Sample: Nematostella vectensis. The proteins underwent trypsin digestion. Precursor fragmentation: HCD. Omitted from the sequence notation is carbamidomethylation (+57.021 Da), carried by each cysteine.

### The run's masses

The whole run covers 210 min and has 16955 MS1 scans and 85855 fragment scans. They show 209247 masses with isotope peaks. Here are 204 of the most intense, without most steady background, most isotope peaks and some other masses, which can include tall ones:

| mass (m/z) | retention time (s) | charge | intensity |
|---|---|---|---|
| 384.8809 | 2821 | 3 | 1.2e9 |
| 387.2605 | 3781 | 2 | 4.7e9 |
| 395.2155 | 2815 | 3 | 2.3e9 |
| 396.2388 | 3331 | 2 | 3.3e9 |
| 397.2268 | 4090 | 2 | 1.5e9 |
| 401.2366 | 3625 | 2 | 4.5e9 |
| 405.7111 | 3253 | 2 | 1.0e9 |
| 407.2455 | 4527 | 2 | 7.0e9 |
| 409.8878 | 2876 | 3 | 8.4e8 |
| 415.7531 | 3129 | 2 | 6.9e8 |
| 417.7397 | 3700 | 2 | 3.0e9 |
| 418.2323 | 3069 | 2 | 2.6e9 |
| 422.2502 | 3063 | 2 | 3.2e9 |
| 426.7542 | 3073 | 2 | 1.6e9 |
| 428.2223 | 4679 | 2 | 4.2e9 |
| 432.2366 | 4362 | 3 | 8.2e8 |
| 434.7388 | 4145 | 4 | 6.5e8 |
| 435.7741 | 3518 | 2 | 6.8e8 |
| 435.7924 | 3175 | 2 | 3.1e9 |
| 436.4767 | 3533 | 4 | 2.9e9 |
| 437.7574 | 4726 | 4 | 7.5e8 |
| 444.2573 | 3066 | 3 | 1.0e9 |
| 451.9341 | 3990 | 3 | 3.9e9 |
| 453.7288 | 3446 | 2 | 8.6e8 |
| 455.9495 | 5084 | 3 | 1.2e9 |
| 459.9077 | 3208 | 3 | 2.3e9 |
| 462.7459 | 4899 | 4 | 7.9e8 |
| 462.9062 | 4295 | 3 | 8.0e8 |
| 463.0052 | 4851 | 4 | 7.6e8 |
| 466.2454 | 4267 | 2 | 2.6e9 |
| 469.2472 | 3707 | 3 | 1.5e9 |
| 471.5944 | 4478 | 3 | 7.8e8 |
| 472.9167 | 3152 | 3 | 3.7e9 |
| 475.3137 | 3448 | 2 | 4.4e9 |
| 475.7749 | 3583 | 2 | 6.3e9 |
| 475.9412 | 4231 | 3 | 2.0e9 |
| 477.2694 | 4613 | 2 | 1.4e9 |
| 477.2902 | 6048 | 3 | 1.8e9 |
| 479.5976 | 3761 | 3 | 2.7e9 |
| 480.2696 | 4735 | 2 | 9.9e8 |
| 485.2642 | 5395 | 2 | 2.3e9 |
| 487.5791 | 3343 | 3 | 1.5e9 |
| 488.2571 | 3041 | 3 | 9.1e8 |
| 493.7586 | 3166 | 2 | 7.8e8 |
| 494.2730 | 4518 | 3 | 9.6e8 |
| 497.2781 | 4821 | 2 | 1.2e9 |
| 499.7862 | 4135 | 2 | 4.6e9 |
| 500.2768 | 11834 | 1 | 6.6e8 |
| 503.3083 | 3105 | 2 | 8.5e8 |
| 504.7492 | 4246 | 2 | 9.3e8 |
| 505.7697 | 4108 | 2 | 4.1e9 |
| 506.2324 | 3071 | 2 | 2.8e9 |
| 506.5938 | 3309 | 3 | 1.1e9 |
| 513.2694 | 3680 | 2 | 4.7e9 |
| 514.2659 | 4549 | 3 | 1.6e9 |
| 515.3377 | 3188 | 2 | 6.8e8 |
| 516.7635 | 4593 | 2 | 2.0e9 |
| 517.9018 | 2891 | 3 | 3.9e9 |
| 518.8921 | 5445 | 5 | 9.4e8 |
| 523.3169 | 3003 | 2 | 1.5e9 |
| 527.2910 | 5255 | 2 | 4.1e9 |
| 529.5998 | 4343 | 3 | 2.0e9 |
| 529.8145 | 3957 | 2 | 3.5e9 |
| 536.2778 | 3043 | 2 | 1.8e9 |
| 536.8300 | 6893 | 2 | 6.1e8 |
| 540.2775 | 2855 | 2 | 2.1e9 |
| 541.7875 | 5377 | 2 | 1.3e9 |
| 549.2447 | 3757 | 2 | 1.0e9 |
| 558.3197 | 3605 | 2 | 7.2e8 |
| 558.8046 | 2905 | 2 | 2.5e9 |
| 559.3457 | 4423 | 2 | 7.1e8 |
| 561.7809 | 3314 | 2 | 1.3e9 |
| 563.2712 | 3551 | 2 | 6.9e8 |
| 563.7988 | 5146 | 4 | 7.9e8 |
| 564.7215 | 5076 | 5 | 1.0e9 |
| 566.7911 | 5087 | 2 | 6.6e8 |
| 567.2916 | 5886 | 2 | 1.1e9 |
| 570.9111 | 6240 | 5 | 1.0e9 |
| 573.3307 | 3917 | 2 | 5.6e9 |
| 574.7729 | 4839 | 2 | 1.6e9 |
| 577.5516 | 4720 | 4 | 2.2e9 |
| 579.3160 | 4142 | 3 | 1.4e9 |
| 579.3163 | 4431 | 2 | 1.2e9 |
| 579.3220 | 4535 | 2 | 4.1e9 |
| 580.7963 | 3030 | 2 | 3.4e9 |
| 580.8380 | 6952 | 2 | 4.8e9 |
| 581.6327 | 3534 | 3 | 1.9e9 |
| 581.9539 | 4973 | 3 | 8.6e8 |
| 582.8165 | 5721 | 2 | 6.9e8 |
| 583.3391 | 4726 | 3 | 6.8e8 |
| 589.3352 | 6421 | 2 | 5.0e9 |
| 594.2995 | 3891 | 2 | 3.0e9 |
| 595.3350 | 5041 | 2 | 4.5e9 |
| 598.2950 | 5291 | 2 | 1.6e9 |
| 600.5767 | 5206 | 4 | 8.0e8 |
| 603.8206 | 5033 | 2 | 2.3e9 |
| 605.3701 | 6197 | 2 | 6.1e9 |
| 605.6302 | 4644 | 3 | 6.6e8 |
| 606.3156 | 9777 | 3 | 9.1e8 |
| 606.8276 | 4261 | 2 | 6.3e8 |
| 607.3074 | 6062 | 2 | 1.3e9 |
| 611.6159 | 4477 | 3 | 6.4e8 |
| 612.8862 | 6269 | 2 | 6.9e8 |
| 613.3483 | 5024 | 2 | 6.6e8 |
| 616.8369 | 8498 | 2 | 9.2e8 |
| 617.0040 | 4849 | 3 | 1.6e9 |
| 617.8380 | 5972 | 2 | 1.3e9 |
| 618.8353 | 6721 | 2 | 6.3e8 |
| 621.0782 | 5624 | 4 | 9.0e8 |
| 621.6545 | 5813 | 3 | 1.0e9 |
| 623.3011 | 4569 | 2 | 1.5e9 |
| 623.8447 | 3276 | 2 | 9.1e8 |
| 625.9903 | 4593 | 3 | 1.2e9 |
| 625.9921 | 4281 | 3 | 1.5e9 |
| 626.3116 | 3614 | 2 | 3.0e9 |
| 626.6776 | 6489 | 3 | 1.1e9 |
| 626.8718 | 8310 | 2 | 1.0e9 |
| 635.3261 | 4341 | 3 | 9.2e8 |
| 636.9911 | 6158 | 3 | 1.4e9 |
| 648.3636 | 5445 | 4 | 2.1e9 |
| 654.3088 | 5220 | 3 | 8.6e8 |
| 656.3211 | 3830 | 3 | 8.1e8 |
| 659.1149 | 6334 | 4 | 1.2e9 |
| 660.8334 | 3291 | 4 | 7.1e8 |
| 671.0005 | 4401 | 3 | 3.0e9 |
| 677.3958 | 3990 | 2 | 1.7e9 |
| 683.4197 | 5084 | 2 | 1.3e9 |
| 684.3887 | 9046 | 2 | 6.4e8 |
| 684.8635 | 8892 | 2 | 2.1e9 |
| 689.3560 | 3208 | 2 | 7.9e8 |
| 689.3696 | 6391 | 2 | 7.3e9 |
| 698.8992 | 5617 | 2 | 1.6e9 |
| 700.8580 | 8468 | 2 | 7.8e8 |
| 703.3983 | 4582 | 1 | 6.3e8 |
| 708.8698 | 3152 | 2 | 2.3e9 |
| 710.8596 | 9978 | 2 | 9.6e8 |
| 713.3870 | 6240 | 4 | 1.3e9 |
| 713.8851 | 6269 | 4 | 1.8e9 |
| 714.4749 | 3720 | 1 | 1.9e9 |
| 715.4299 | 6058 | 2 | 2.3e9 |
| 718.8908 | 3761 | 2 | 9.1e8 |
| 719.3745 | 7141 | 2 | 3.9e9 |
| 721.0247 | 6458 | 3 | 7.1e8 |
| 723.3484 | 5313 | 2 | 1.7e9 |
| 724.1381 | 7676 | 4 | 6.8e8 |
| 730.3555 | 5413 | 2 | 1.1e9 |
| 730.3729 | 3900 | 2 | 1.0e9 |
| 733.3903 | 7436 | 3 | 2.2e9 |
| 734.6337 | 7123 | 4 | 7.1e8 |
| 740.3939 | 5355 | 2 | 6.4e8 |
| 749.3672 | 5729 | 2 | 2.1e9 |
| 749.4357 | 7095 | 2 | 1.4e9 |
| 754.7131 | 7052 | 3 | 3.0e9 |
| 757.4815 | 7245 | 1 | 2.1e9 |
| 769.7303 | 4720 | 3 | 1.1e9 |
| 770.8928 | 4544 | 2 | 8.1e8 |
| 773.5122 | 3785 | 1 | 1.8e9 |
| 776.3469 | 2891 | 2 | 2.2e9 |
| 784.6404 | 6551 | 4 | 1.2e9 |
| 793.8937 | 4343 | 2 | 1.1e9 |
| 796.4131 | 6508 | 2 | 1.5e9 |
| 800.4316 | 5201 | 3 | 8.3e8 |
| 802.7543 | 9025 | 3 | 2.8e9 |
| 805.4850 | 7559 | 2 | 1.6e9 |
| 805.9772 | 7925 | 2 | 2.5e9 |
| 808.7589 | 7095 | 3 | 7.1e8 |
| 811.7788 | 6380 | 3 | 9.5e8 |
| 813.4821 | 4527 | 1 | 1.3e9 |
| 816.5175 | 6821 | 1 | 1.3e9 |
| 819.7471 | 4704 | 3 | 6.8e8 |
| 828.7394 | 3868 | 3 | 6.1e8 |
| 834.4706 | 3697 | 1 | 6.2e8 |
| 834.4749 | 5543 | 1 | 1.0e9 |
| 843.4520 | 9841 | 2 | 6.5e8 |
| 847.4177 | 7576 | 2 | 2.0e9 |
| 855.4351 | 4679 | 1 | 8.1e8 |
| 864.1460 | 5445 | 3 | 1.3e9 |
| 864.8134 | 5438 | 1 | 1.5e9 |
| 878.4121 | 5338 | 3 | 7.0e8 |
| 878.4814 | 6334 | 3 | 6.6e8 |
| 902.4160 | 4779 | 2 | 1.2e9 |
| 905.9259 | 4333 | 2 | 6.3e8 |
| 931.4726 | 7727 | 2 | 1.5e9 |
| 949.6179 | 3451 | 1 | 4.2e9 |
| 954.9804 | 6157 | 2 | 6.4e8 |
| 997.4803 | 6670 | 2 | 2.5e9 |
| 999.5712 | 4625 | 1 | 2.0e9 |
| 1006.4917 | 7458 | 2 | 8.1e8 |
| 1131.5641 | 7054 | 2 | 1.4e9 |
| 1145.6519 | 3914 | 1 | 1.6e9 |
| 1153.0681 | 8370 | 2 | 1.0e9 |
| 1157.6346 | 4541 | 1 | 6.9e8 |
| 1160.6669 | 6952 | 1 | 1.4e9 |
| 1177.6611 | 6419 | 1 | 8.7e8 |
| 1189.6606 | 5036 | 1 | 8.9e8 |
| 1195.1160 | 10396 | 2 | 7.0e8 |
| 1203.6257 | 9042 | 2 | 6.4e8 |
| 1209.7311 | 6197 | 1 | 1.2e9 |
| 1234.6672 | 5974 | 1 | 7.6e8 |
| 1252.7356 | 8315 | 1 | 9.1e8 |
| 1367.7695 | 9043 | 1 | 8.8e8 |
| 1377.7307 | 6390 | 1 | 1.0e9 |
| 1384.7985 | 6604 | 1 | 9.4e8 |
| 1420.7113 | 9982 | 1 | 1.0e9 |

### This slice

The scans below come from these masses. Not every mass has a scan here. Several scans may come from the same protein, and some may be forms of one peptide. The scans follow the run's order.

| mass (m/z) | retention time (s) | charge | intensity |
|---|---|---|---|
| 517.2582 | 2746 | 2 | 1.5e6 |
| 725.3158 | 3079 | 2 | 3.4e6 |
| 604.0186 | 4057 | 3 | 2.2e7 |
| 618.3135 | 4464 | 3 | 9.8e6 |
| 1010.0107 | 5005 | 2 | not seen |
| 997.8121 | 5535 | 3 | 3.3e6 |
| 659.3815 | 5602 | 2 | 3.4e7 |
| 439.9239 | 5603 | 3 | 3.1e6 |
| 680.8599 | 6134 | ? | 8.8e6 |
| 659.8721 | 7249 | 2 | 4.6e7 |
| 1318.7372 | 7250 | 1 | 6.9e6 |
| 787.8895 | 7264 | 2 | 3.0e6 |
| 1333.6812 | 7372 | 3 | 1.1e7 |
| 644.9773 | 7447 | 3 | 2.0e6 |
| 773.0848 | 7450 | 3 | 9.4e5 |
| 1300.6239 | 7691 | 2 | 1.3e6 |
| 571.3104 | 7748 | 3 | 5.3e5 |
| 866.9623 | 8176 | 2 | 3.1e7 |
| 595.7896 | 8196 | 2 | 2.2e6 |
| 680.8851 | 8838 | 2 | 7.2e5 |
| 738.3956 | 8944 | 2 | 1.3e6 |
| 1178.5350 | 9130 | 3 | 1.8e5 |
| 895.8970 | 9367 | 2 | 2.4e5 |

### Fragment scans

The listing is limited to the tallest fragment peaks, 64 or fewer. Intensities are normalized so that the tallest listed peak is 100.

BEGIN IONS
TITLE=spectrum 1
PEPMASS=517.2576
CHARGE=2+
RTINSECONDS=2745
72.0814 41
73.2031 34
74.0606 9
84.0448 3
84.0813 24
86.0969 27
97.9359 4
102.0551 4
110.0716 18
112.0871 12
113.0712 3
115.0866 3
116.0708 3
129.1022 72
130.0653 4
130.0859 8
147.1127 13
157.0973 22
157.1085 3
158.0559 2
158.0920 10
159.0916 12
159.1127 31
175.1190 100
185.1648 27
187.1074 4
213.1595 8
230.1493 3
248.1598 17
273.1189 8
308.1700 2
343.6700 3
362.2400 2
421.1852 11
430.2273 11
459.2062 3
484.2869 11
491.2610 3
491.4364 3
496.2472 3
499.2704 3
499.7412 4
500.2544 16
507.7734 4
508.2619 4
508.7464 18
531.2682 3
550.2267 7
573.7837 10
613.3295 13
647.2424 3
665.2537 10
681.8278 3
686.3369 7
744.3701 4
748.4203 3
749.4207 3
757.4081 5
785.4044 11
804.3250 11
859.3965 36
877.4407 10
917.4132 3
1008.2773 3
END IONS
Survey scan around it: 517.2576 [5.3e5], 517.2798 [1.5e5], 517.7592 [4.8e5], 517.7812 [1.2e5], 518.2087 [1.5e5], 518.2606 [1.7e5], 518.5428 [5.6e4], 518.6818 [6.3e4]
Explained peaks: 175.1190 [y1 +R], 421.1852 [y3 +MD], 550.2267 [y4 +E], 665.2537 [y5 +D], 213.1595 [b2 +VI], 484.2869 [b4 +RD], 613.3295 [b5 +E], 744.3701 [b6 +M], 859.3965 [b7 +D], 157.1085 [y1-H2O], 158.0920 [y1-NH3], 273.1189 [y2-NH3], 647.2424 [y5-H2O], 804.3250 [y6-NH3], 917.4132 [y7-NH3], 459.2062 [y7-NH3²⁺], 185.1648 [a2], 508.7464 [precursor-NH3²⁺], 72.0814 [imm. V], 84.0448 [imm. E-H2O], 86.0969 [imm. L/I], 102.0551 [imm. E], 112.0871 [imm. R-NH3]
Suggested sequence: VIRDEMDR, 99%
From: Uncharacterized protein (NEMVEDRAFT_v1g246312, A7SN52)

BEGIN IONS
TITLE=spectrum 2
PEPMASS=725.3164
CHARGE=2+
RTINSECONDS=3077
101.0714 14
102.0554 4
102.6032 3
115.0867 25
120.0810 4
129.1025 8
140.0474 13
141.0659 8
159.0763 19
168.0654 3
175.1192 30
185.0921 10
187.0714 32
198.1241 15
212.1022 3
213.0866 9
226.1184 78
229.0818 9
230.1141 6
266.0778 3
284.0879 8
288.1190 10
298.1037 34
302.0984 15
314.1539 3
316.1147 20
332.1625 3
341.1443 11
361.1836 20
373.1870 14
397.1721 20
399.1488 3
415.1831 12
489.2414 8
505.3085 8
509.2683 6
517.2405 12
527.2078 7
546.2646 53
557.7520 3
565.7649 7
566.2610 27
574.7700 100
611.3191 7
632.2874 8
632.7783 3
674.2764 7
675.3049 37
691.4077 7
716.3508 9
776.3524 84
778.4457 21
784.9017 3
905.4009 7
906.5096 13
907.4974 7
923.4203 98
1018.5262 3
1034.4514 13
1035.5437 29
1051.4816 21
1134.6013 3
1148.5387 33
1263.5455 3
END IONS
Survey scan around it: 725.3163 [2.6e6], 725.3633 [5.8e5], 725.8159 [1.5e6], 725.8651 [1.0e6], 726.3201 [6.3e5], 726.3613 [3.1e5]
Explained peaks: 175.1192 [y1 +R], 361.1836 [y3 +GE], 489.2414 [y4 +Q], 546.2646 [y5 +G], 675.3049 [y6 +E], 776.3524 [y7 +T], 923.4203 [y8 +F], 1051.4816 [y9 +Q], 1148.5387 [y10 +P], 574.7700 [y10²⁺], 632.2874 [y11²⁺ +D], 187.0714 [b2 +GE], 302.0984 [b3 +D], 399.1488 [b4 +P], 527.2078 [b5 +Q], 674.2764 [b6 +F], 1034.4514 [y9-NH3], 517.2405 [y9-H2O²⁺], 565.7649 [y10-H2O²⁺], 566.2610 [y10-NH3²⁺], 284.0879 [b3-H2O], 159.0763 [a2], 185.0921 [internal-DP-CO], 198.1241 [internal-PQ-CO], 213.0866 [internal-DP], 226.1184 [internal-PQ], 288.1190 [internal-TEG], 341.1443 [internal-DPQ], 373.1870 [internal-PQF], 101.0714 [imm. Q], 102.0554 [imm. E], 120.0810 [imm. F]
Suggested sequence: GEDPQFTEGQGER, 99%
From: Uncharacterized protein (NEMVEDRAFT_v1g246312, A7SN52)

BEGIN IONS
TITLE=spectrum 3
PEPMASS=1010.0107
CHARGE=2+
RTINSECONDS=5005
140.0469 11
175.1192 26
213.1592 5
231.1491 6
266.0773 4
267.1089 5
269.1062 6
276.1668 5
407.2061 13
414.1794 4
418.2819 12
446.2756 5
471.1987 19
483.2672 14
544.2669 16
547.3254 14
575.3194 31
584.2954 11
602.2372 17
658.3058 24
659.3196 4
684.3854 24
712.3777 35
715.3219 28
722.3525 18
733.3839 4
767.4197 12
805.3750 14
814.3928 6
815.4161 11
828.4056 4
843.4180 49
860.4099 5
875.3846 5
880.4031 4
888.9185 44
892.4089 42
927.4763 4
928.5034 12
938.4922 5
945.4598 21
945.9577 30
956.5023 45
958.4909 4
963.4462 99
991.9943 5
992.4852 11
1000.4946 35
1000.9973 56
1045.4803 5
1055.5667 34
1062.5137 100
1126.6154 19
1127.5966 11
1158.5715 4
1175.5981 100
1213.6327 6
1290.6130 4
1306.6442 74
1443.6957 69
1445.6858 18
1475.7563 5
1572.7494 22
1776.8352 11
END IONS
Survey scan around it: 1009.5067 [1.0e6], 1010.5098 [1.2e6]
Explained peaks: 175.1192 [y1 +R], 276.1668 [y2 +T], 407.2061 [y3 +M], 544.2669 [y4 +H], 658.3058 [y5 +N], 805.3750 [y6 +F], 892.4089 [y7 +S], 963.4462 [y8 +A], 1062.5137 [y9 +V], 1175.5981 [y10 +I], 1306.6442 [y11 +M], 1443.6957 [y12 +H], 722.3525 [y12²⁺], 1572.7494 [y13 +E], 860.4099 [y14²⁺ +F], 1776.8352 [y15 +G], 888.9185 [y15²⁺], 945.4598 [y16²⁺ +I], 446.2756 [b4], 575.3194 [b5 +E], 712.3777 [b6 +H], 843.4180 [b7 +M], 956.5023 [b8 +I], 1055.5667 [b9 +V], 1126.6154 [b10 +A], 1213.6327 [b11 +S], 875.3846 [y7-NH3], 1045.4803 [y9-NH3], 1158.5715 [y10-NH3], 880.4031 [y15-NH3²⁺], 938.4922 [b8-H2O], 418.2819 [a4], 547.3254 [a5], 684.3854 [a6], 928.5034 [a8], 1000.4946 [precursor-H2O²⁺], 1000.9973 [precursor-NH3²⁺], 213.1592 [internal-IV], 267.1089 [internal-EH], 269.1062 [internal-HM], 414.1794 [internal-FEH], 471.1987 [internal-GFEH], 945.9577 [y16²⁺ isotope]
Suggested sequence: KIGFEHMIVASFNHMTR with an M+1 precursor, 99%
From: Uncharacterized protein (NEMVEDRAFT_v1g246312, A7SN52)

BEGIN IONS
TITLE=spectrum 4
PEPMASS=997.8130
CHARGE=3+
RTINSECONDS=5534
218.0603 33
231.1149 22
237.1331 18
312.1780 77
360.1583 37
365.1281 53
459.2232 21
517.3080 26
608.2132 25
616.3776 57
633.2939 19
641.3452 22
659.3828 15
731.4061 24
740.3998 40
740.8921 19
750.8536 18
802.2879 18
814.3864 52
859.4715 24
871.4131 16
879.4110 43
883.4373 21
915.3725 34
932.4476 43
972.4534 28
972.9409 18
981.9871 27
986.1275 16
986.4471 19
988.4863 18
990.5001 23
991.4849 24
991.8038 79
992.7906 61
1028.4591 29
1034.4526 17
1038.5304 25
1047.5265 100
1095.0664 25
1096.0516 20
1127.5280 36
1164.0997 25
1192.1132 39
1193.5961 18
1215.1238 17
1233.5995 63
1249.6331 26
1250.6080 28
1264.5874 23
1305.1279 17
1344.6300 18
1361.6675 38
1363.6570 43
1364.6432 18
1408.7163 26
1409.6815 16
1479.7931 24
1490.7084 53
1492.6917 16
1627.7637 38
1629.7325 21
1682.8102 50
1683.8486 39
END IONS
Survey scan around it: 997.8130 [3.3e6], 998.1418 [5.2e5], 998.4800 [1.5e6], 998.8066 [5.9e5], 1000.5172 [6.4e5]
Explained peaks: 517.3080 [y4], 616.3776 [y5 +V], 731.4061 [y6 +D], 859.4715 [y7 +Q], 990.5001 [y8 +M], 1047.5265 [y9 +G], 1233.5995 [y10 +W], 1361.6675 [y11 +Q], 1490.7084 [y12 +E], 1627.7637 [y13 +H], 814.3864 [y13²⁺], 932.4476 [y15²⁺ +HV], 981.9871 [y16²⁺ +V], 1038.5304 [y17²⁺ +L], 1095.0664 [y18²⁺ +L], 1192.1132 [y20²⁺ +GH], 1249.6331 [y21²⁺ +D], 218.0603 [b2 +CG], 365.1281 [b3 +F], 608.2132 [b5 +QD], 802.2879 [b7 +GH], 915.3725 [b8 +L], 1028.4591 [b9 +L], 1127.5280 [b10 +V], 1264.5874 [b11 +H], 1363.6570 [b12 +V], 750.8536 [b13²⁺ +H], 879.4110 [b15²⁺ +EQ], 972.4534 [b16²⁺ +W], 1344.6300 [y11-NH3], 1305.1279 [y22-NH3²⁺], 991.4849 [precursor-H2O³⁺], 991.8038 [precursor-NH3³⁺], 237.1331 [internal-VH]
Suggested sequence: CGFQDGHLLVHVHEQWGMQDVTQLR with an M+1 precursor, 99%
From: Uncharacterized protein (NEMVEDRAFT_v1g246312, A7SN52)

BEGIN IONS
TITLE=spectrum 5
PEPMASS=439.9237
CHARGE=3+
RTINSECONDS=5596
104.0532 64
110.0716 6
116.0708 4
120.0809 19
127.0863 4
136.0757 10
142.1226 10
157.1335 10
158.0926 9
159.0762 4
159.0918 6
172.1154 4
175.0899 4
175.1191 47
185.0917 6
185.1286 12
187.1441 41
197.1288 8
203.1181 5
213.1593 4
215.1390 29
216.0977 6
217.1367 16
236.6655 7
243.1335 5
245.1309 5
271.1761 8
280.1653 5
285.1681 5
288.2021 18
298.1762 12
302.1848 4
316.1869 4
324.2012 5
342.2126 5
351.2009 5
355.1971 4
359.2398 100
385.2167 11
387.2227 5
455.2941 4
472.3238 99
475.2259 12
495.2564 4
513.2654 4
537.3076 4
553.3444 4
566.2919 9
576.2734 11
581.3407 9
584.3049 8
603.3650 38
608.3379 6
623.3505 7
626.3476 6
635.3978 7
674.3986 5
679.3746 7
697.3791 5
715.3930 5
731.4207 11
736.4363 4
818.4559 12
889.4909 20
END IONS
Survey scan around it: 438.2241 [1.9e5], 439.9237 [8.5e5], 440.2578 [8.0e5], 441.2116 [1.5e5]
Explained peaks: 175.1191 [y1 +R], 288.2021 [y2 +L], 359.2398 [y3 +A], 472.3238 [y4 +I], 236.6655 [y4²⁺], 603.3650 [y5 +M], 302.1848 [y5²⁺], 674.3986 [y6 +A], 731.4207 [y7 +G], 818.4559 [y8 +S], 889.4909 [y9 +A], 215.1390 [b2 +IT], 316.1869 [b3 +T], 715.3930 [b8], 158.0926 [y1-NH3], 271.1761 [y2-NH3], 342.2126 [y3-NH3], 455.2941 [y4-NH3], 197.1288 [b2-H2O], 298.1762 [b3-H2O], 626.3476 [b7-H2O], 187.1441 [a2], 157.1335 [internal-LA-CO], 159.0762 [internal-AS], 185.1286 [internal-LA], 216.0977 [internal-ASG], 217.1367 [internal-MI-CO], 245.1309 [internal-MI], 387.2227 [internal-TTLA], 104.0532 [imm. M]
Suggested sequence: ITTLASGAMIALR, 99%
From: a variant or close relative of Uncharacterized protein (NEMVEDRAFT_v1g246312, A7SN52)

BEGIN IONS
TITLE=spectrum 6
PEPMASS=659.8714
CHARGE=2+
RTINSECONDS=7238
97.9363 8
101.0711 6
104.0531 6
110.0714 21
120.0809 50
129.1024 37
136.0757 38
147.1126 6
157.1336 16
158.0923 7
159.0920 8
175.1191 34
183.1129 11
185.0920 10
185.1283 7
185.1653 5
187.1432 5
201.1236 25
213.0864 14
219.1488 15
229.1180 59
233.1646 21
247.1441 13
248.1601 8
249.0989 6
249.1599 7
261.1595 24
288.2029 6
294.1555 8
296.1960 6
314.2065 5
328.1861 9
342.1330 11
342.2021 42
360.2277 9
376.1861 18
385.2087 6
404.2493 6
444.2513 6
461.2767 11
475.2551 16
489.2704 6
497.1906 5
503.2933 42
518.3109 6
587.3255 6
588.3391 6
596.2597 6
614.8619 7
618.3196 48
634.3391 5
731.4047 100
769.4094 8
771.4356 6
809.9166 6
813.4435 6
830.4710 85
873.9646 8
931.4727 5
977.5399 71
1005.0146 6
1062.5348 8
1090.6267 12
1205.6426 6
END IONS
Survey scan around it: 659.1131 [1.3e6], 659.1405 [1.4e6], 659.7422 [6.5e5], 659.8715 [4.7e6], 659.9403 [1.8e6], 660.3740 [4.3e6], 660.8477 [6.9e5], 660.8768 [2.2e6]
Explained peaks: 175.1191 [y1 +R], 288.2029 [y2 +L], 503.2933 [y4 +NT], 618.3196 [y5 +D], 731.4047 [y6 +L], 830.4710 [y7 +V], 977.5399 [y8 +F], 1090.6267 [y9 +I], 1205.6426 [y10 +D], 229.1180 [b2 +LD], 342.2021 [b3 +I], 489.2704 [b4 +F], 588.3391 [b5 +V], 158.0923 [y1-NH3], 813.4435 [y7-NH3], 201.1236 [a2], 314.2065 [a3], 461.2767 [a4], 219.1488 [internal-FV-CO], 233.1646 [internal-IF-CO], 247.1441 [internal-FV], 261.1595 [internal-IF], 328.1861 [internal-VLD], 360.2277 [internal-IFV], 376.1861 [internal-DIF], 475.2551 [internal-DIFV], 120.0809 [imm. F]
Suggested sequence: LDIFVLDNTLR, 99%
From: Uncharacterized protein (NEMVEDRAFT_v1g246312, A7SN52)

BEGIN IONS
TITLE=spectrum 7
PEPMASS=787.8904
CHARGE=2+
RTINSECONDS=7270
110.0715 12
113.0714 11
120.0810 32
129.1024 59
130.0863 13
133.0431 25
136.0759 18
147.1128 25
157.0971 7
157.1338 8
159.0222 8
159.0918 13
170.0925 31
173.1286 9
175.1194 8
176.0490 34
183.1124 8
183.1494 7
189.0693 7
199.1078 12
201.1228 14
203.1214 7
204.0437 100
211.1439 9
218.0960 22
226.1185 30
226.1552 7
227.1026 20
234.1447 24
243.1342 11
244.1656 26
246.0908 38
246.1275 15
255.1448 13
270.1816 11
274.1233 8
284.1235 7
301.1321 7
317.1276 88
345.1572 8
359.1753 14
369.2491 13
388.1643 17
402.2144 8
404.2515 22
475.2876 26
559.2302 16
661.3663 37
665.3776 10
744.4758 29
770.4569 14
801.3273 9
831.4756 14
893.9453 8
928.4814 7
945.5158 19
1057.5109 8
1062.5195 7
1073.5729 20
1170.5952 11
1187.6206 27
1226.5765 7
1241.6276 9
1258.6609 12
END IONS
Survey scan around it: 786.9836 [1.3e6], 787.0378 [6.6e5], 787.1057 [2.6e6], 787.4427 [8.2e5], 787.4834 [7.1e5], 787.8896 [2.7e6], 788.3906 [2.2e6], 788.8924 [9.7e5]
Explained peaks: 147.1128 [y1 +K], 234.1447 [y2 +S], 404.2515 [y4 +GL], 475.2876 [y5 +A], 661.3663 [y6 +W], 831.4756 [y8 +GI], 945.5158 [y9 +N], 1073.5729 [y11 +GA], 1187.6206 [y12 +N], 1258.6609 [y13 +A], 204.0437 [b1 +[Carbamyl]-C], 317.1276 [b2 +L], 388.1643 [b3 +A], 559.2302 [b5 +NG], 801.3273 [b8 +ANG], 129.1024 [y1-H2O], 130.0863 [y1-NH3], 928.4814 [y9-NH3], 1170.5952 [y12-NH3], 1241.6276 [y13-NH3], 176.0490 [a1], 173.1286 [internal-LS-CO], 183.1124 [internal-LS-H2O], 201.1228 [internal-LS], 133.0431 [imm. C(cam)], 159.0918 [imm. W]
Suggested sequence: [Carbamyl]-CLANGANGIWAGLSK, 90%
From: Uncharacterized protein (NEMVEDRAFT_v1g246312, A7SN52)

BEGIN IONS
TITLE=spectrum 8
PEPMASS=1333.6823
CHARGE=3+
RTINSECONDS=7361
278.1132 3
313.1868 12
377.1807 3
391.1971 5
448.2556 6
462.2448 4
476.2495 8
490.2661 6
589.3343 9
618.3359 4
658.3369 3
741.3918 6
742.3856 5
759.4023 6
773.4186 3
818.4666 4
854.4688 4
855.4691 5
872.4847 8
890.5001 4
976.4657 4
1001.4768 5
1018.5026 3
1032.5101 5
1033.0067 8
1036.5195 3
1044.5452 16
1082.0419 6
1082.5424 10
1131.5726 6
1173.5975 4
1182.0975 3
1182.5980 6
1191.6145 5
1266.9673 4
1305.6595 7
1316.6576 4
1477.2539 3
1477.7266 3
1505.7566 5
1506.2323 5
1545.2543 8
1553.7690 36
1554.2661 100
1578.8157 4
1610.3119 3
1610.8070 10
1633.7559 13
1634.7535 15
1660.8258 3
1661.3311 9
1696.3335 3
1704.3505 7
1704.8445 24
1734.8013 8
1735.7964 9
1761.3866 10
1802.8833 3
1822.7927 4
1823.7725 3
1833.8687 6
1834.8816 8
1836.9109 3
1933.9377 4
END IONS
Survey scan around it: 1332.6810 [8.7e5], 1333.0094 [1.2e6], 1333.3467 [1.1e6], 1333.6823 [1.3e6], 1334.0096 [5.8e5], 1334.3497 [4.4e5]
Explained peaks: 462.2448 [y3 +WTR], 618.3359 [y5 +GV], 1044.5452 [y9], 1191.6145 [y10 +F], 1305.6595 [y11 +N], 1553.7690 [y27²⁺], 1610.3119 [y28²⁺ +L], 1660.8258 [y29²⁺ +T], 1704.3505 [y30²⁺ +S], 313.1868 [b3 +VVN], 476.2495 [b4 +Y], 589.3343 [b5 +L], 890.5001 [b8 +STL], 1173.5975 [y10-H2O], 1545.2543 [y27-NH3²⁺], 759.4023 [b7-H2O], 872.4847 [b8-H2O], 448.2556 [a4], 377.1807 [internal-VNY], 391.1971 [internal-NYL], 490.2661 [internal-VNYL], 1554.2661 [y27²⁺ isotope], 1610.8070 [y28²⁺ isotope], 1661.3311 [y29²⁺ isotope], 1704.8445 [y30²⁺ isotope]
Suggested sequence: VVNYLSTLPPEDRPFGIVYEESGKNFPETVGVWTR with an M+3 precursor, 60% / VVNYLSTLPPEDRPFGIVYEESGKN[Deamidated]FPETVGVWTR with an M+2 precursor, 30%
From: Uncharacterized protein (NEMVEDRAFT_v1g246312, A7SN52)

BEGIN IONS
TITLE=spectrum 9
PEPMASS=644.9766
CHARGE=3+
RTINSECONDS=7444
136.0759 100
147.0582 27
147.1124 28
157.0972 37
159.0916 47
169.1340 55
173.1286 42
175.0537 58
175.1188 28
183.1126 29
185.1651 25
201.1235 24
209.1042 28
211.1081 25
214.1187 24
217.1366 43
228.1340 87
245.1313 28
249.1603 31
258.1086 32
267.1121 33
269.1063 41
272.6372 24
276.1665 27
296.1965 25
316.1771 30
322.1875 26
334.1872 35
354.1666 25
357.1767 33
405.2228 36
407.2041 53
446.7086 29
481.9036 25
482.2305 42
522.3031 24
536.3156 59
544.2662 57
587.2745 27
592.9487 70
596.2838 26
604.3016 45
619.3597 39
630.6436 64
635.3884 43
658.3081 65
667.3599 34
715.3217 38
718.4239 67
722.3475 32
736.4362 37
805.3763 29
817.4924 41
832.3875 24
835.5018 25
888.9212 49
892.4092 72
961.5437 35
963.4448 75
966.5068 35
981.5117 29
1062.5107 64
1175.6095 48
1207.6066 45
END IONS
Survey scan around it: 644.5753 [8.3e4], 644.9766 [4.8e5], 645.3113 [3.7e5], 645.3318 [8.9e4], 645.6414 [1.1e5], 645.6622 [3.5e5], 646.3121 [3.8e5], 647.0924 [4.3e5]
Explained peaks: 175.1188 [y1 +R], 276.1665 [y2 +T], 407.2041 [y3 +M], 544.2662 [y4 +H], 272.6372 [y4²⁺], 658.3081 [y5 +N], 805.3763 [y6 +F], 892.4092 [y7 +S], 446.7086 [y7²⁺], 963.4448 [y8 +A], 482.2305 [y8²⁺], 1062.5107 [y9 +V], 1175.6095 [y10 +I], 722.3475 [y12²⁺ +HM], 888.9212 [y15²⁺ +GFE], 592.9487 [y15³⁺], 157.0972 [b1 +[Carbamyl]-I], 214.1187 [b2 +G]
Suggested sequence: [Carbamyl]-IGFEHMIVASFNHMTR, 90%
From: Uncharacterized protein (NEMVEDRAFT_v1g246312, A7SN52)

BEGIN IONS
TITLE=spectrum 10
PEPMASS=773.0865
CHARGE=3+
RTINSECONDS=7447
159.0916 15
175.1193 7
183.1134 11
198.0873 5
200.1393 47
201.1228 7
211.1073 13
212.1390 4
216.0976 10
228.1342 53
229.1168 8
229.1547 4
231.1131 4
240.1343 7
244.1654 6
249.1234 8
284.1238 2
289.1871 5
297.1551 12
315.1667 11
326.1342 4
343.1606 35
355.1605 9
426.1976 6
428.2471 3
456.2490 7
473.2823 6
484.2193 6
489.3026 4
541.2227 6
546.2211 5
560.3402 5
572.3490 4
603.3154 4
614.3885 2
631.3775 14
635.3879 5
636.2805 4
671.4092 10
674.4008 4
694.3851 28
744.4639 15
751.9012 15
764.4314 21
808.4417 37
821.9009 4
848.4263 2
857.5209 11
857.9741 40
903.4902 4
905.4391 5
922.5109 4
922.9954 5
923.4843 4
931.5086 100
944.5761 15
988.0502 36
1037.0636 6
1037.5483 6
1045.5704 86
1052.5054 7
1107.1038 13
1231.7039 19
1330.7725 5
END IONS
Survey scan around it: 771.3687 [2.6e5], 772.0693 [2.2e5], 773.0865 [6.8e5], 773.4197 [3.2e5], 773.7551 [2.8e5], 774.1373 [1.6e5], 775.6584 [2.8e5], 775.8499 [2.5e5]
Explained peaks: 175.1193 [y1 +R], 473.2823 [y4 +GQL], 572.3490 [y5 +V], 903.4902 [y8 +ETT], 694.3851 [y12²⁺], 751.9012 [y13²⁺ +D], 808.4417 [y14²⁺ +L], 857.9741 [y15²⁺ +V], 931.5086 [y16²⁺ +F], 988.0502 [y17²⁺ +I], 1045.5704 [y18²⁺ +D], 228.1342 [b2 +NL], 343.1606 [b3 +D], 456.2490 [b4 +I], 603.3154 [b5 +F], 922.9954 [b16²⁺], 922.5109 [y16-H2O²⁺], 1037.0636 [y18-NH3²⁺], 211.1073 [b2-NH3], 326.1342 [b3-NH3], 200.1393 [a2], 315.1667 [a3], 428.2471 [a4], 183.1134 [internal-TV-H2O], 198.0873 [internal-NT-H2O], 201.1228 [internal-TV], 216.0976 [internal-NT], 229.1168 [internal-LD]
Suggested sequence: NLDIFVLDNTLRETTVGQLR, 99%
From: Uncharacterized protein (NEMVEDRAFT_v1g246312, A7SN52)

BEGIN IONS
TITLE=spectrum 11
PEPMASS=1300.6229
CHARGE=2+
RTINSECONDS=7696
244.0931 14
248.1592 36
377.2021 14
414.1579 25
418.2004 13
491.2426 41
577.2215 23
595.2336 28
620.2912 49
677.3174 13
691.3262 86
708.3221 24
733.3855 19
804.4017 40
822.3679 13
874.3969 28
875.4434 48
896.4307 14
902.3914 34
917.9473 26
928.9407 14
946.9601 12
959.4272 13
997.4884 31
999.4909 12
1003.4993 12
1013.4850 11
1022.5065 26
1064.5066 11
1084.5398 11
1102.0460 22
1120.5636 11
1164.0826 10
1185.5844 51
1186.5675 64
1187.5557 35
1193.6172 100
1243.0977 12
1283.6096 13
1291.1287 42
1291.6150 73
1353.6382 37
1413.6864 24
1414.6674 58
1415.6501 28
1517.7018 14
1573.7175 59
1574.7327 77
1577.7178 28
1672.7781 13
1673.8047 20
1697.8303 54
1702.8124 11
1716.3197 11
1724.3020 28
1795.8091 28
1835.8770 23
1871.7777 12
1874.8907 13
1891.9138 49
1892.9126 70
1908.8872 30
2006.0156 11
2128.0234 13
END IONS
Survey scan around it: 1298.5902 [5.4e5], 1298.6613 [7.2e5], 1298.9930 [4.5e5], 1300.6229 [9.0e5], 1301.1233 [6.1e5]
Explained peaks: 248.1592 [y2 +TK], 377.2021 [y3 +E], 491.2426 [y4 +N], 620.2912 [y5 +E], 691.3262 [y6 +A], 804.4017 [y7 +L], 875.4434 [y8 +A], 1022.5065 [y9 +F], 1185.5844 [y10 +Y], 1413.6864 [y12 +LD], 1697.8303 [y15 +GNL], 917.9473 [y16²⁺ +H], 1891.9138 [y17 +G], 1084.5398 [y19²⁺ +YI], 595.2336 [b6], 708.3221 [b7 +I], 902.3914 [b9 +GH], 959.4272 [b10 +G], 1186.5675 [b12 +NL], 1414.6674 [b14 +LD], 1577.7178 [b15 +Y], 1795.8091 [b17 +FA], 1908.8872 [b18 +L], 1874.8907 [y17-NH3], 414.1579 [b5-H2O], 577.2215 [b6-H2O], 874.3969 [a9], 1291.1287 [precursor-H2O²⁺], 1291.6150 [precursor-NH3²⁺], 244.0931 [internal-EN], 1892.9126 [y17 isotope]
Suggested sequence: DSASAYIGHGNLLDYFALAENETK with an M+1 precursor, 99%
From: Splicing factor 3B subunit 5 (NEMVEDRAFT_v1g237113, A7SCP5)

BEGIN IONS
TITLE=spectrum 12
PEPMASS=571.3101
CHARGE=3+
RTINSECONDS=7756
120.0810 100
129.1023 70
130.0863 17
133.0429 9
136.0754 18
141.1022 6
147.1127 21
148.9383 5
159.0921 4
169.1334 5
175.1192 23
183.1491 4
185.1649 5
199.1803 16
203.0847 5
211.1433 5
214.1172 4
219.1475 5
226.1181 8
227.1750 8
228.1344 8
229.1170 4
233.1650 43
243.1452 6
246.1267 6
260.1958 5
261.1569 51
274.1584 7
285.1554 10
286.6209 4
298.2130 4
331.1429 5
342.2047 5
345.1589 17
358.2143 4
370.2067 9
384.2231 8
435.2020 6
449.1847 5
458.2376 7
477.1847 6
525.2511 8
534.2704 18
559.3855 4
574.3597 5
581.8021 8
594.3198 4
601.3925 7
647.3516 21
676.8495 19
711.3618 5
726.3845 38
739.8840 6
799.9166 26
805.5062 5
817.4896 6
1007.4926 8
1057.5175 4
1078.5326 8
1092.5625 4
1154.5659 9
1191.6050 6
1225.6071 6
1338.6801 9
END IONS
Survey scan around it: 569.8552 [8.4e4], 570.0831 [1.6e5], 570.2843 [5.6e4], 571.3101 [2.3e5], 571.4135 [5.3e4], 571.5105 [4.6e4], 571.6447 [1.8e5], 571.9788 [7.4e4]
Explained peaks: 147.1127 [y1 +K], 676.8495 [y11²⁺], 799.9166 [y13²⁺ +FV], 261.1569 [b2 +IF], 1338.6801 [b11], 726.3845 [b12²⁺ +I], 129.1023 [y1-H2O], 130.0863 [y1-NH3], 243.1452 [b2-H2O], 233.1650 [a2], 214.1172 [internal-VN], 228.1344 [internal-NL], 120.0810 [imm. F]
Suggested sequence: IFVNLRDFFDAINK, 90%
From: Uncharacterized protein (NEMVEDRAFT_v1g246312, A7SN52)

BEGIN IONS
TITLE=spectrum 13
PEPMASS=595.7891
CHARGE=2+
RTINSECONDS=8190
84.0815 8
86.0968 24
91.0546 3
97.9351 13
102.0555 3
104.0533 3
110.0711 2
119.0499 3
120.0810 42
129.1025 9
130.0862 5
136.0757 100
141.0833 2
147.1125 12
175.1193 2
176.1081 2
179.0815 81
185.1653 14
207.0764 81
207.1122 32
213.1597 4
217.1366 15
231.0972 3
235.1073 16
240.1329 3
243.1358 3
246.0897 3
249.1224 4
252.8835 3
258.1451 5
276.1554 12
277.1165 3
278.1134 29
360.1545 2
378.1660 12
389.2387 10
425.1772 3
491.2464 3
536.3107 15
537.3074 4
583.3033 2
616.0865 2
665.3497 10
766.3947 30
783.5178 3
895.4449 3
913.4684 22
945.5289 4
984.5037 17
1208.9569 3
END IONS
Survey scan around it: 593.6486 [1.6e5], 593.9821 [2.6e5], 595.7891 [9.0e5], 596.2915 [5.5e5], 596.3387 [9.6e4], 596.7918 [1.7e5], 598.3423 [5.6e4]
Explained peaks: 147.1125 [y1 +K], 276.1554 [y2 +E], 389.2387 [y3 +L], 536.3107 [y4 +F], 665.3497 [y5 +E], 766.3947 [y6 +T], 913.4684 [y7 +F], 984.5037 [y8 +A], 207.0764 [b1 +[Carbamyl]-Y], 278.1134 [b2 +A], 425.1772 [b3 +F], 129.1025 [y1-H2O], 130.0862 [y1-NH3], 258.1451 [y2-H2O], 179.0815 [a1], 231.0972 [internal-TE], 243.1358 [internal-LE], 249.1224 [internal-FT], 277.1165 [internal-EF], 360.1545 [internal-FTE-H2O], 378.1660 [internal-FTE], 491.2464 [internal-TEFL], 84.0815 [imm. K-NH3], 86.0968 [imm. L/I], 102.0555 [imm. E], 120.0810 [imm. F], 136.0757 [imm. Y]
Suggested sequence: [Carbamyl]-YAFTEFLEK, 85%
From: Uncharacterized protein (NEMVEDRAFT_v1g246312, A7SN52)

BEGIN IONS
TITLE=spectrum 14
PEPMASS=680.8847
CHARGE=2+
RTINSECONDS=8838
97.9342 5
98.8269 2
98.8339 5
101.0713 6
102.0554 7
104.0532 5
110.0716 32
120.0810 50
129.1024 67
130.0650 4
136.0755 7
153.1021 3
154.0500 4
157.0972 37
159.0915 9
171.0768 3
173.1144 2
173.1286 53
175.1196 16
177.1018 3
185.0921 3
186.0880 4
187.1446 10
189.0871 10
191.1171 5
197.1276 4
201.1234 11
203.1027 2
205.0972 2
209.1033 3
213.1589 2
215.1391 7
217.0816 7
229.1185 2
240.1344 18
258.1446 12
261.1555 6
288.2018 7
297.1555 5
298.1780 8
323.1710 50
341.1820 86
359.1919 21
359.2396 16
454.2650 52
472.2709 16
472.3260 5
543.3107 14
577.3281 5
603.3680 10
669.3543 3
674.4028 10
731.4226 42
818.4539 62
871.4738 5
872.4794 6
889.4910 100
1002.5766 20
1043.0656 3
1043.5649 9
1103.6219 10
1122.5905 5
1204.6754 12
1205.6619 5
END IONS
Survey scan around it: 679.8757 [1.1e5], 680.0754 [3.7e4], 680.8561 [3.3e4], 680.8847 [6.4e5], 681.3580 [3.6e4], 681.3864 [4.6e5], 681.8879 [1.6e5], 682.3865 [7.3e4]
Relative to scan 5, the neutral mass is about 43.01 Da heavier. The peaks in common include that scan's y2, y3, y4, y5, y6, y7, y8 and y9. Shifted by that mass: that scan's b2 to 258.1446, b3 to 359.1919.
Explained peaks: 175.1196 [y1 +R], 288.2018 [y2 +L], 359.2396 [y3 +A], 472.3260 [y4 +I], 603.3680 [y5 +M], 674.4028 [y6 +A], 731.4226 [y7 +G], 818.4539 [y8 +S], 889.4910 [y9 +A], 1002.5766 [y10 +L], 1103.6219 [y11 +T], 1204.6754 [y12 +T], 157.0972 [b1 +[Carbamyl]-I], 258.1446 [b2 +T], 359.1919 [b3 +T], 472.2709 [b4 +L], 543.3107 [b5 +A], 871.4738 [y9-H2O], 240.1344 [b2-H2O], 341.1820 [b3-H2O], 454.2650 [b4-H2O], 669.3543 [b7-H2O], 129.1024 [a1], 185.0921 [internal-TT-H2O], 187.1446 [internal-TL-CO], 197.1276 [internal-TL-H2O], 203.1027 [internal-TT], 215.1391 [internal-TL], 104.0532 [imm. M]
Suggested sequence: [Carbamyl]-ITTLASGAMIALR, 90%
From: a variant or close relative of Uncharacterized protein (NEMVEDRAFT_v1g246312, A7SN52)

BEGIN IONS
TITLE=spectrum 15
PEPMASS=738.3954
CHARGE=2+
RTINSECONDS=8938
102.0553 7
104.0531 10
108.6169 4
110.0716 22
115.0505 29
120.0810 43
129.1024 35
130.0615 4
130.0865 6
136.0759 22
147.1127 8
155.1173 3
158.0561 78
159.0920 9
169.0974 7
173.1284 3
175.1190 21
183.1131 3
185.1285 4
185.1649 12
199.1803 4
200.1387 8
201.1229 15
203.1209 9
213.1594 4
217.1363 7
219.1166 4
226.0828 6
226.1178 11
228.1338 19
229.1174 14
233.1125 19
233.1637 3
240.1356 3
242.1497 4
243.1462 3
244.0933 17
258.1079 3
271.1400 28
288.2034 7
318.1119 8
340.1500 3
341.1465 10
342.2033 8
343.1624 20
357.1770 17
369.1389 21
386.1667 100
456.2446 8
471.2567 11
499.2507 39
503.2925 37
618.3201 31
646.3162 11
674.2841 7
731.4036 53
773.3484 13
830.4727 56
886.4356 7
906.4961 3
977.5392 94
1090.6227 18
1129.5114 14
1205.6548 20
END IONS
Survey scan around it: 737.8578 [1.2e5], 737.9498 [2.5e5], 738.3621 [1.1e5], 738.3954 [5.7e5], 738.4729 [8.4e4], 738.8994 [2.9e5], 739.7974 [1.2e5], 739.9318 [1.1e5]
Relative to scan 6, this peptide measures about 157.05 Da heavier. Recurring here: scan 6's y2, y4, y5, y6, y7, y8, y9 and y10. Moved by the same mass: that scan's b2 to 386.1667 (b3 here), b3 to 499.2507 (b4 here), b4 to 646.3162 (b5 here).
Explained peaks: 175.1190 [y1 +R], 288.2034 [y2 +L], 503.2925 [y4 +NT], 618.3201 [y5 +D], 731.4036 [y6 +L], 830.4727 [y7 +V], 977.5392 [y8 +F], 1090.6227 [y9 +I], 1205.6548 [y10 +D], 158.0561 [b1 +[Carbamyl]-N], 271.1400 [b2 +L], 386.1667 [b3 +D], 499.2507 [b4 +I], 646.3162 [b5 +F], 369.1389 [b3-NH3], 130.0615 [a1], 243.1462 [a2], 471.2567 [a4], 185.1649 [internal-VL-CO], 201.1229 [internal-LD-CO], 213.1594 [internal-VL], 229.1174 [internal-LD], 342.2033 [internal-LDI], 343.1624 [internal-LDN], 120.0810 [imm. F]
Suggested sequence: [Carbamyl]-NLDIFVLDNTLR, 90%
From: Uncharacterized protein (NEMVEDRAFT_v1g246312, A7SN52)

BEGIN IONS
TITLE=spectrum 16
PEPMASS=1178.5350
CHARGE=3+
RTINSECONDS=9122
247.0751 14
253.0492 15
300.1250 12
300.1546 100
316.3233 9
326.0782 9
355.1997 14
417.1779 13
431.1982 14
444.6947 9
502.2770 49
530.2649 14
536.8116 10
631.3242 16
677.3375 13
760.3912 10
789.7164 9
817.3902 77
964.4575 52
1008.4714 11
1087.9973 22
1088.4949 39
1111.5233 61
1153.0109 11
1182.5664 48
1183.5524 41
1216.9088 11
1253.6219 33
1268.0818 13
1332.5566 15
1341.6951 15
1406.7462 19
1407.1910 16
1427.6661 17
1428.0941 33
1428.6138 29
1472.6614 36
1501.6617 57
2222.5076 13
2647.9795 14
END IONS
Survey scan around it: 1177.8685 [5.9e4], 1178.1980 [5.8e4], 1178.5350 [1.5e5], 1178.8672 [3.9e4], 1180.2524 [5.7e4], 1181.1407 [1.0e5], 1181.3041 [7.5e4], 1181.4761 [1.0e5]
Explained peaks: 502.2770 [y4], 631.3242 [y5 +E], 817.3902 [y7 +GE], 964.4575 [y8 +F], 1111.5233 [y9 +F], 1182.5664 [y10 +A], 1087.9973 [y19²⁺], 300.1546 [b3 +ALD], 431.1982 [b4 +M], 530.2649 [b5 +V], 677.3375 [b6 +F], 247.0751 [internal-DM], 1088.4949 [y19²⁺ isotope]
Suggested sequence: ALDMVFGMDQFTPDSKEFSMAAFFGEEPVMR with an M+3 precursor, 75% / ALDMVFGMDQ[Deamidated]FTPDSKEFSMAAFFGEEPVMR with an M+2 precursor, 15%
From: a variant or close relative of Uncharacterized protein (NEMVEDRAFT_v1g246312, A7SN52)

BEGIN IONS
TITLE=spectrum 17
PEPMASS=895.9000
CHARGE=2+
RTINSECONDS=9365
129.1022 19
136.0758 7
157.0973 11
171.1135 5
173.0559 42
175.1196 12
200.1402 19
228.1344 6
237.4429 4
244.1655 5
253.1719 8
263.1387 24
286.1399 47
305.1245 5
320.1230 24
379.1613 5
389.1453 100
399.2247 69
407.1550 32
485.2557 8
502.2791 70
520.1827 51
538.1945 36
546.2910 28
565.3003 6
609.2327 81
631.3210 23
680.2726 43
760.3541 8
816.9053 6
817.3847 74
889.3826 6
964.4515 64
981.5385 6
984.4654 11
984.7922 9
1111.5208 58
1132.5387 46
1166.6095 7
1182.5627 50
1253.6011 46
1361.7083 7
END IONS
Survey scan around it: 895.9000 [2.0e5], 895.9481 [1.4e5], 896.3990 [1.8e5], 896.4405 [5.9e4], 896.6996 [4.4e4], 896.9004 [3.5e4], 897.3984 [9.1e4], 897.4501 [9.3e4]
Explained peaks: 175.1196 [y1 +R], 502.2791 [y4 +PVM], 631.3210 [y5 +E], 817.3847 [y7 +GE], 964.4515 [y8 +F], 1111.5208 [y9 +F], 1182.5627 [y10 +A], 1253.6011 [y11 +A], 173.0559 [b1 +[Carbamyl]-E], 320.1230 [b2 +F], 407.1550 [b3 +S], 538.1945 [b4 +M], 609.2327 [b5 +A], 680.2726 [b6 +A], 485.2557 [y4-NH3], 389.1453 [b3-H2O], 520.1827 [b4-H2O], 379.1613 [a3]
Suggested sequence: [Carbamyl]-EFSMAAFFGEEPVMR, 90%
From: Uncharacterized protein (NEMVEDRAFT_v1g246312, A7SN52)

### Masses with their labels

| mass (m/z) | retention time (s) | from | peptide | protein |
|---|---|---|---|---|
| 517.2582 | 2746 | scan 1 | VIRDEMDR | Uncharacterized protein (A7SN52) |
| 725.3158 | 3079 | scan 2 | GEDPQFTEGQGER | Uncharacterized protein (A7SN52) |
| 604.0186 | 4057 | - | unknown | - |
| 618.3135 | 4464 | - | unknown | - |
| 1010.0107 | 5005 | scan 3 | KIGFEHMIVASFNHMTR with an M+1 precursor | Uncharacterized protein (A7SN52) |
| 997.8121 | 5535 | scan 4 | CGFQDGHLLVHVHEQWGMQDVTQLR with an M+1 precursor | Uncharacterized protein (A7SN52) |
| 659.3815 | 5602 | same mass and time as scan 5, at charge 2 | ITTLASGAMIALR | a variant or close relative of Uncharacterized protein (A7SN52) |
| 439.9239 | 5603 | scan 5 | ITTLASGAMIALR | a variant or close relative of Uncharacterized protein (A7SN52) |
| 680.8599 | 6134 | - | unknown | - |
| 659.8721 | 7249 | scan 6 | LDIFVLDNTLR | Uncharacterized protein (A7SN52) |
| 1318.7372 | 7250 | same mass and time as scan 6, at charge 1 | LDIFVLDNTLR | Uncharacterized protein (A7SN52) |
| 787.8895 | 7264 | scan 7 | [Carbamyl]-CLANGANGIWAGLSK | Uncharacterized protein (A7SN52) |
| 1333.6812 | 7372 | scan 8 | VVNYLSTLPPEDRPFGIVYEESGKNFPETVGVWTR with an M+3 precursor (uncertain) | Uncharacterized protein (A7SN52) |
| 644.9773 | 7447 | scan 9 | [Carbamyl]-IGFEHMIVASFNHMTR | Uncharacterized protein (A7SN52) |
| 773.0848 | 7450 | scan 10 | NLDIFVLDNTLRETTVGQLR | Uncharacterized protein (A7SN52) |
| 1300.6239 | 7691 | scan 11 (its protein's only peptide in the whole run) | DSASAYIGHGNLLDYFALAENETK with an M+1 precursor | Splicing factor 3B subunit 5 (A7SCP5) (rests on one peptide) |
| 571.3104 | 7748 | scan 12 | IFVNLRDFFDAINK | Uncharacterized protein (A7SN52) |
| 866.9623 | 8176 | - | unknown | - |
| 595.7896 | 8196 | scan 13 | [Carbamyl]-YAFTEFLEK | Uncharacterized protein (A7SN52) |
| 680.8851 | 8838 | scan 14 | [Carbamyl]-ITTLASGAMIALR | a variant or close relative of Uncharacterized protein (A7SN52) |
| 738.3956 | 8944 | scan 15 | [Carbamyl]-NLDIFVLDNTLR | Uncharacterized protein (A7SN52) |
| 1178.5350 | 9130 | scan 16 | ALDMVFGMDQFTPDSKEFSMAAFFGEEPVMR with an M+3 precursor (uncertain) | a variant or close relative of Uncharacterized protein (A7SN52) |
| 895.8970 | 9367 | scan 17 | [Carbamyl]-EFSMAAFFGEEPVMR | Uncharacterized protein (A7SN52) |

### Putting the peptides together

- Scans 1, 2, 3, 4, 5, 6, 7, 8, 9, 10, 12, 13, 14, 15, 16 and 17: 15 peptides of Uncharacterized protein (NEMVEDRAFT_v1g246312, A7SN52) or of its close relatives.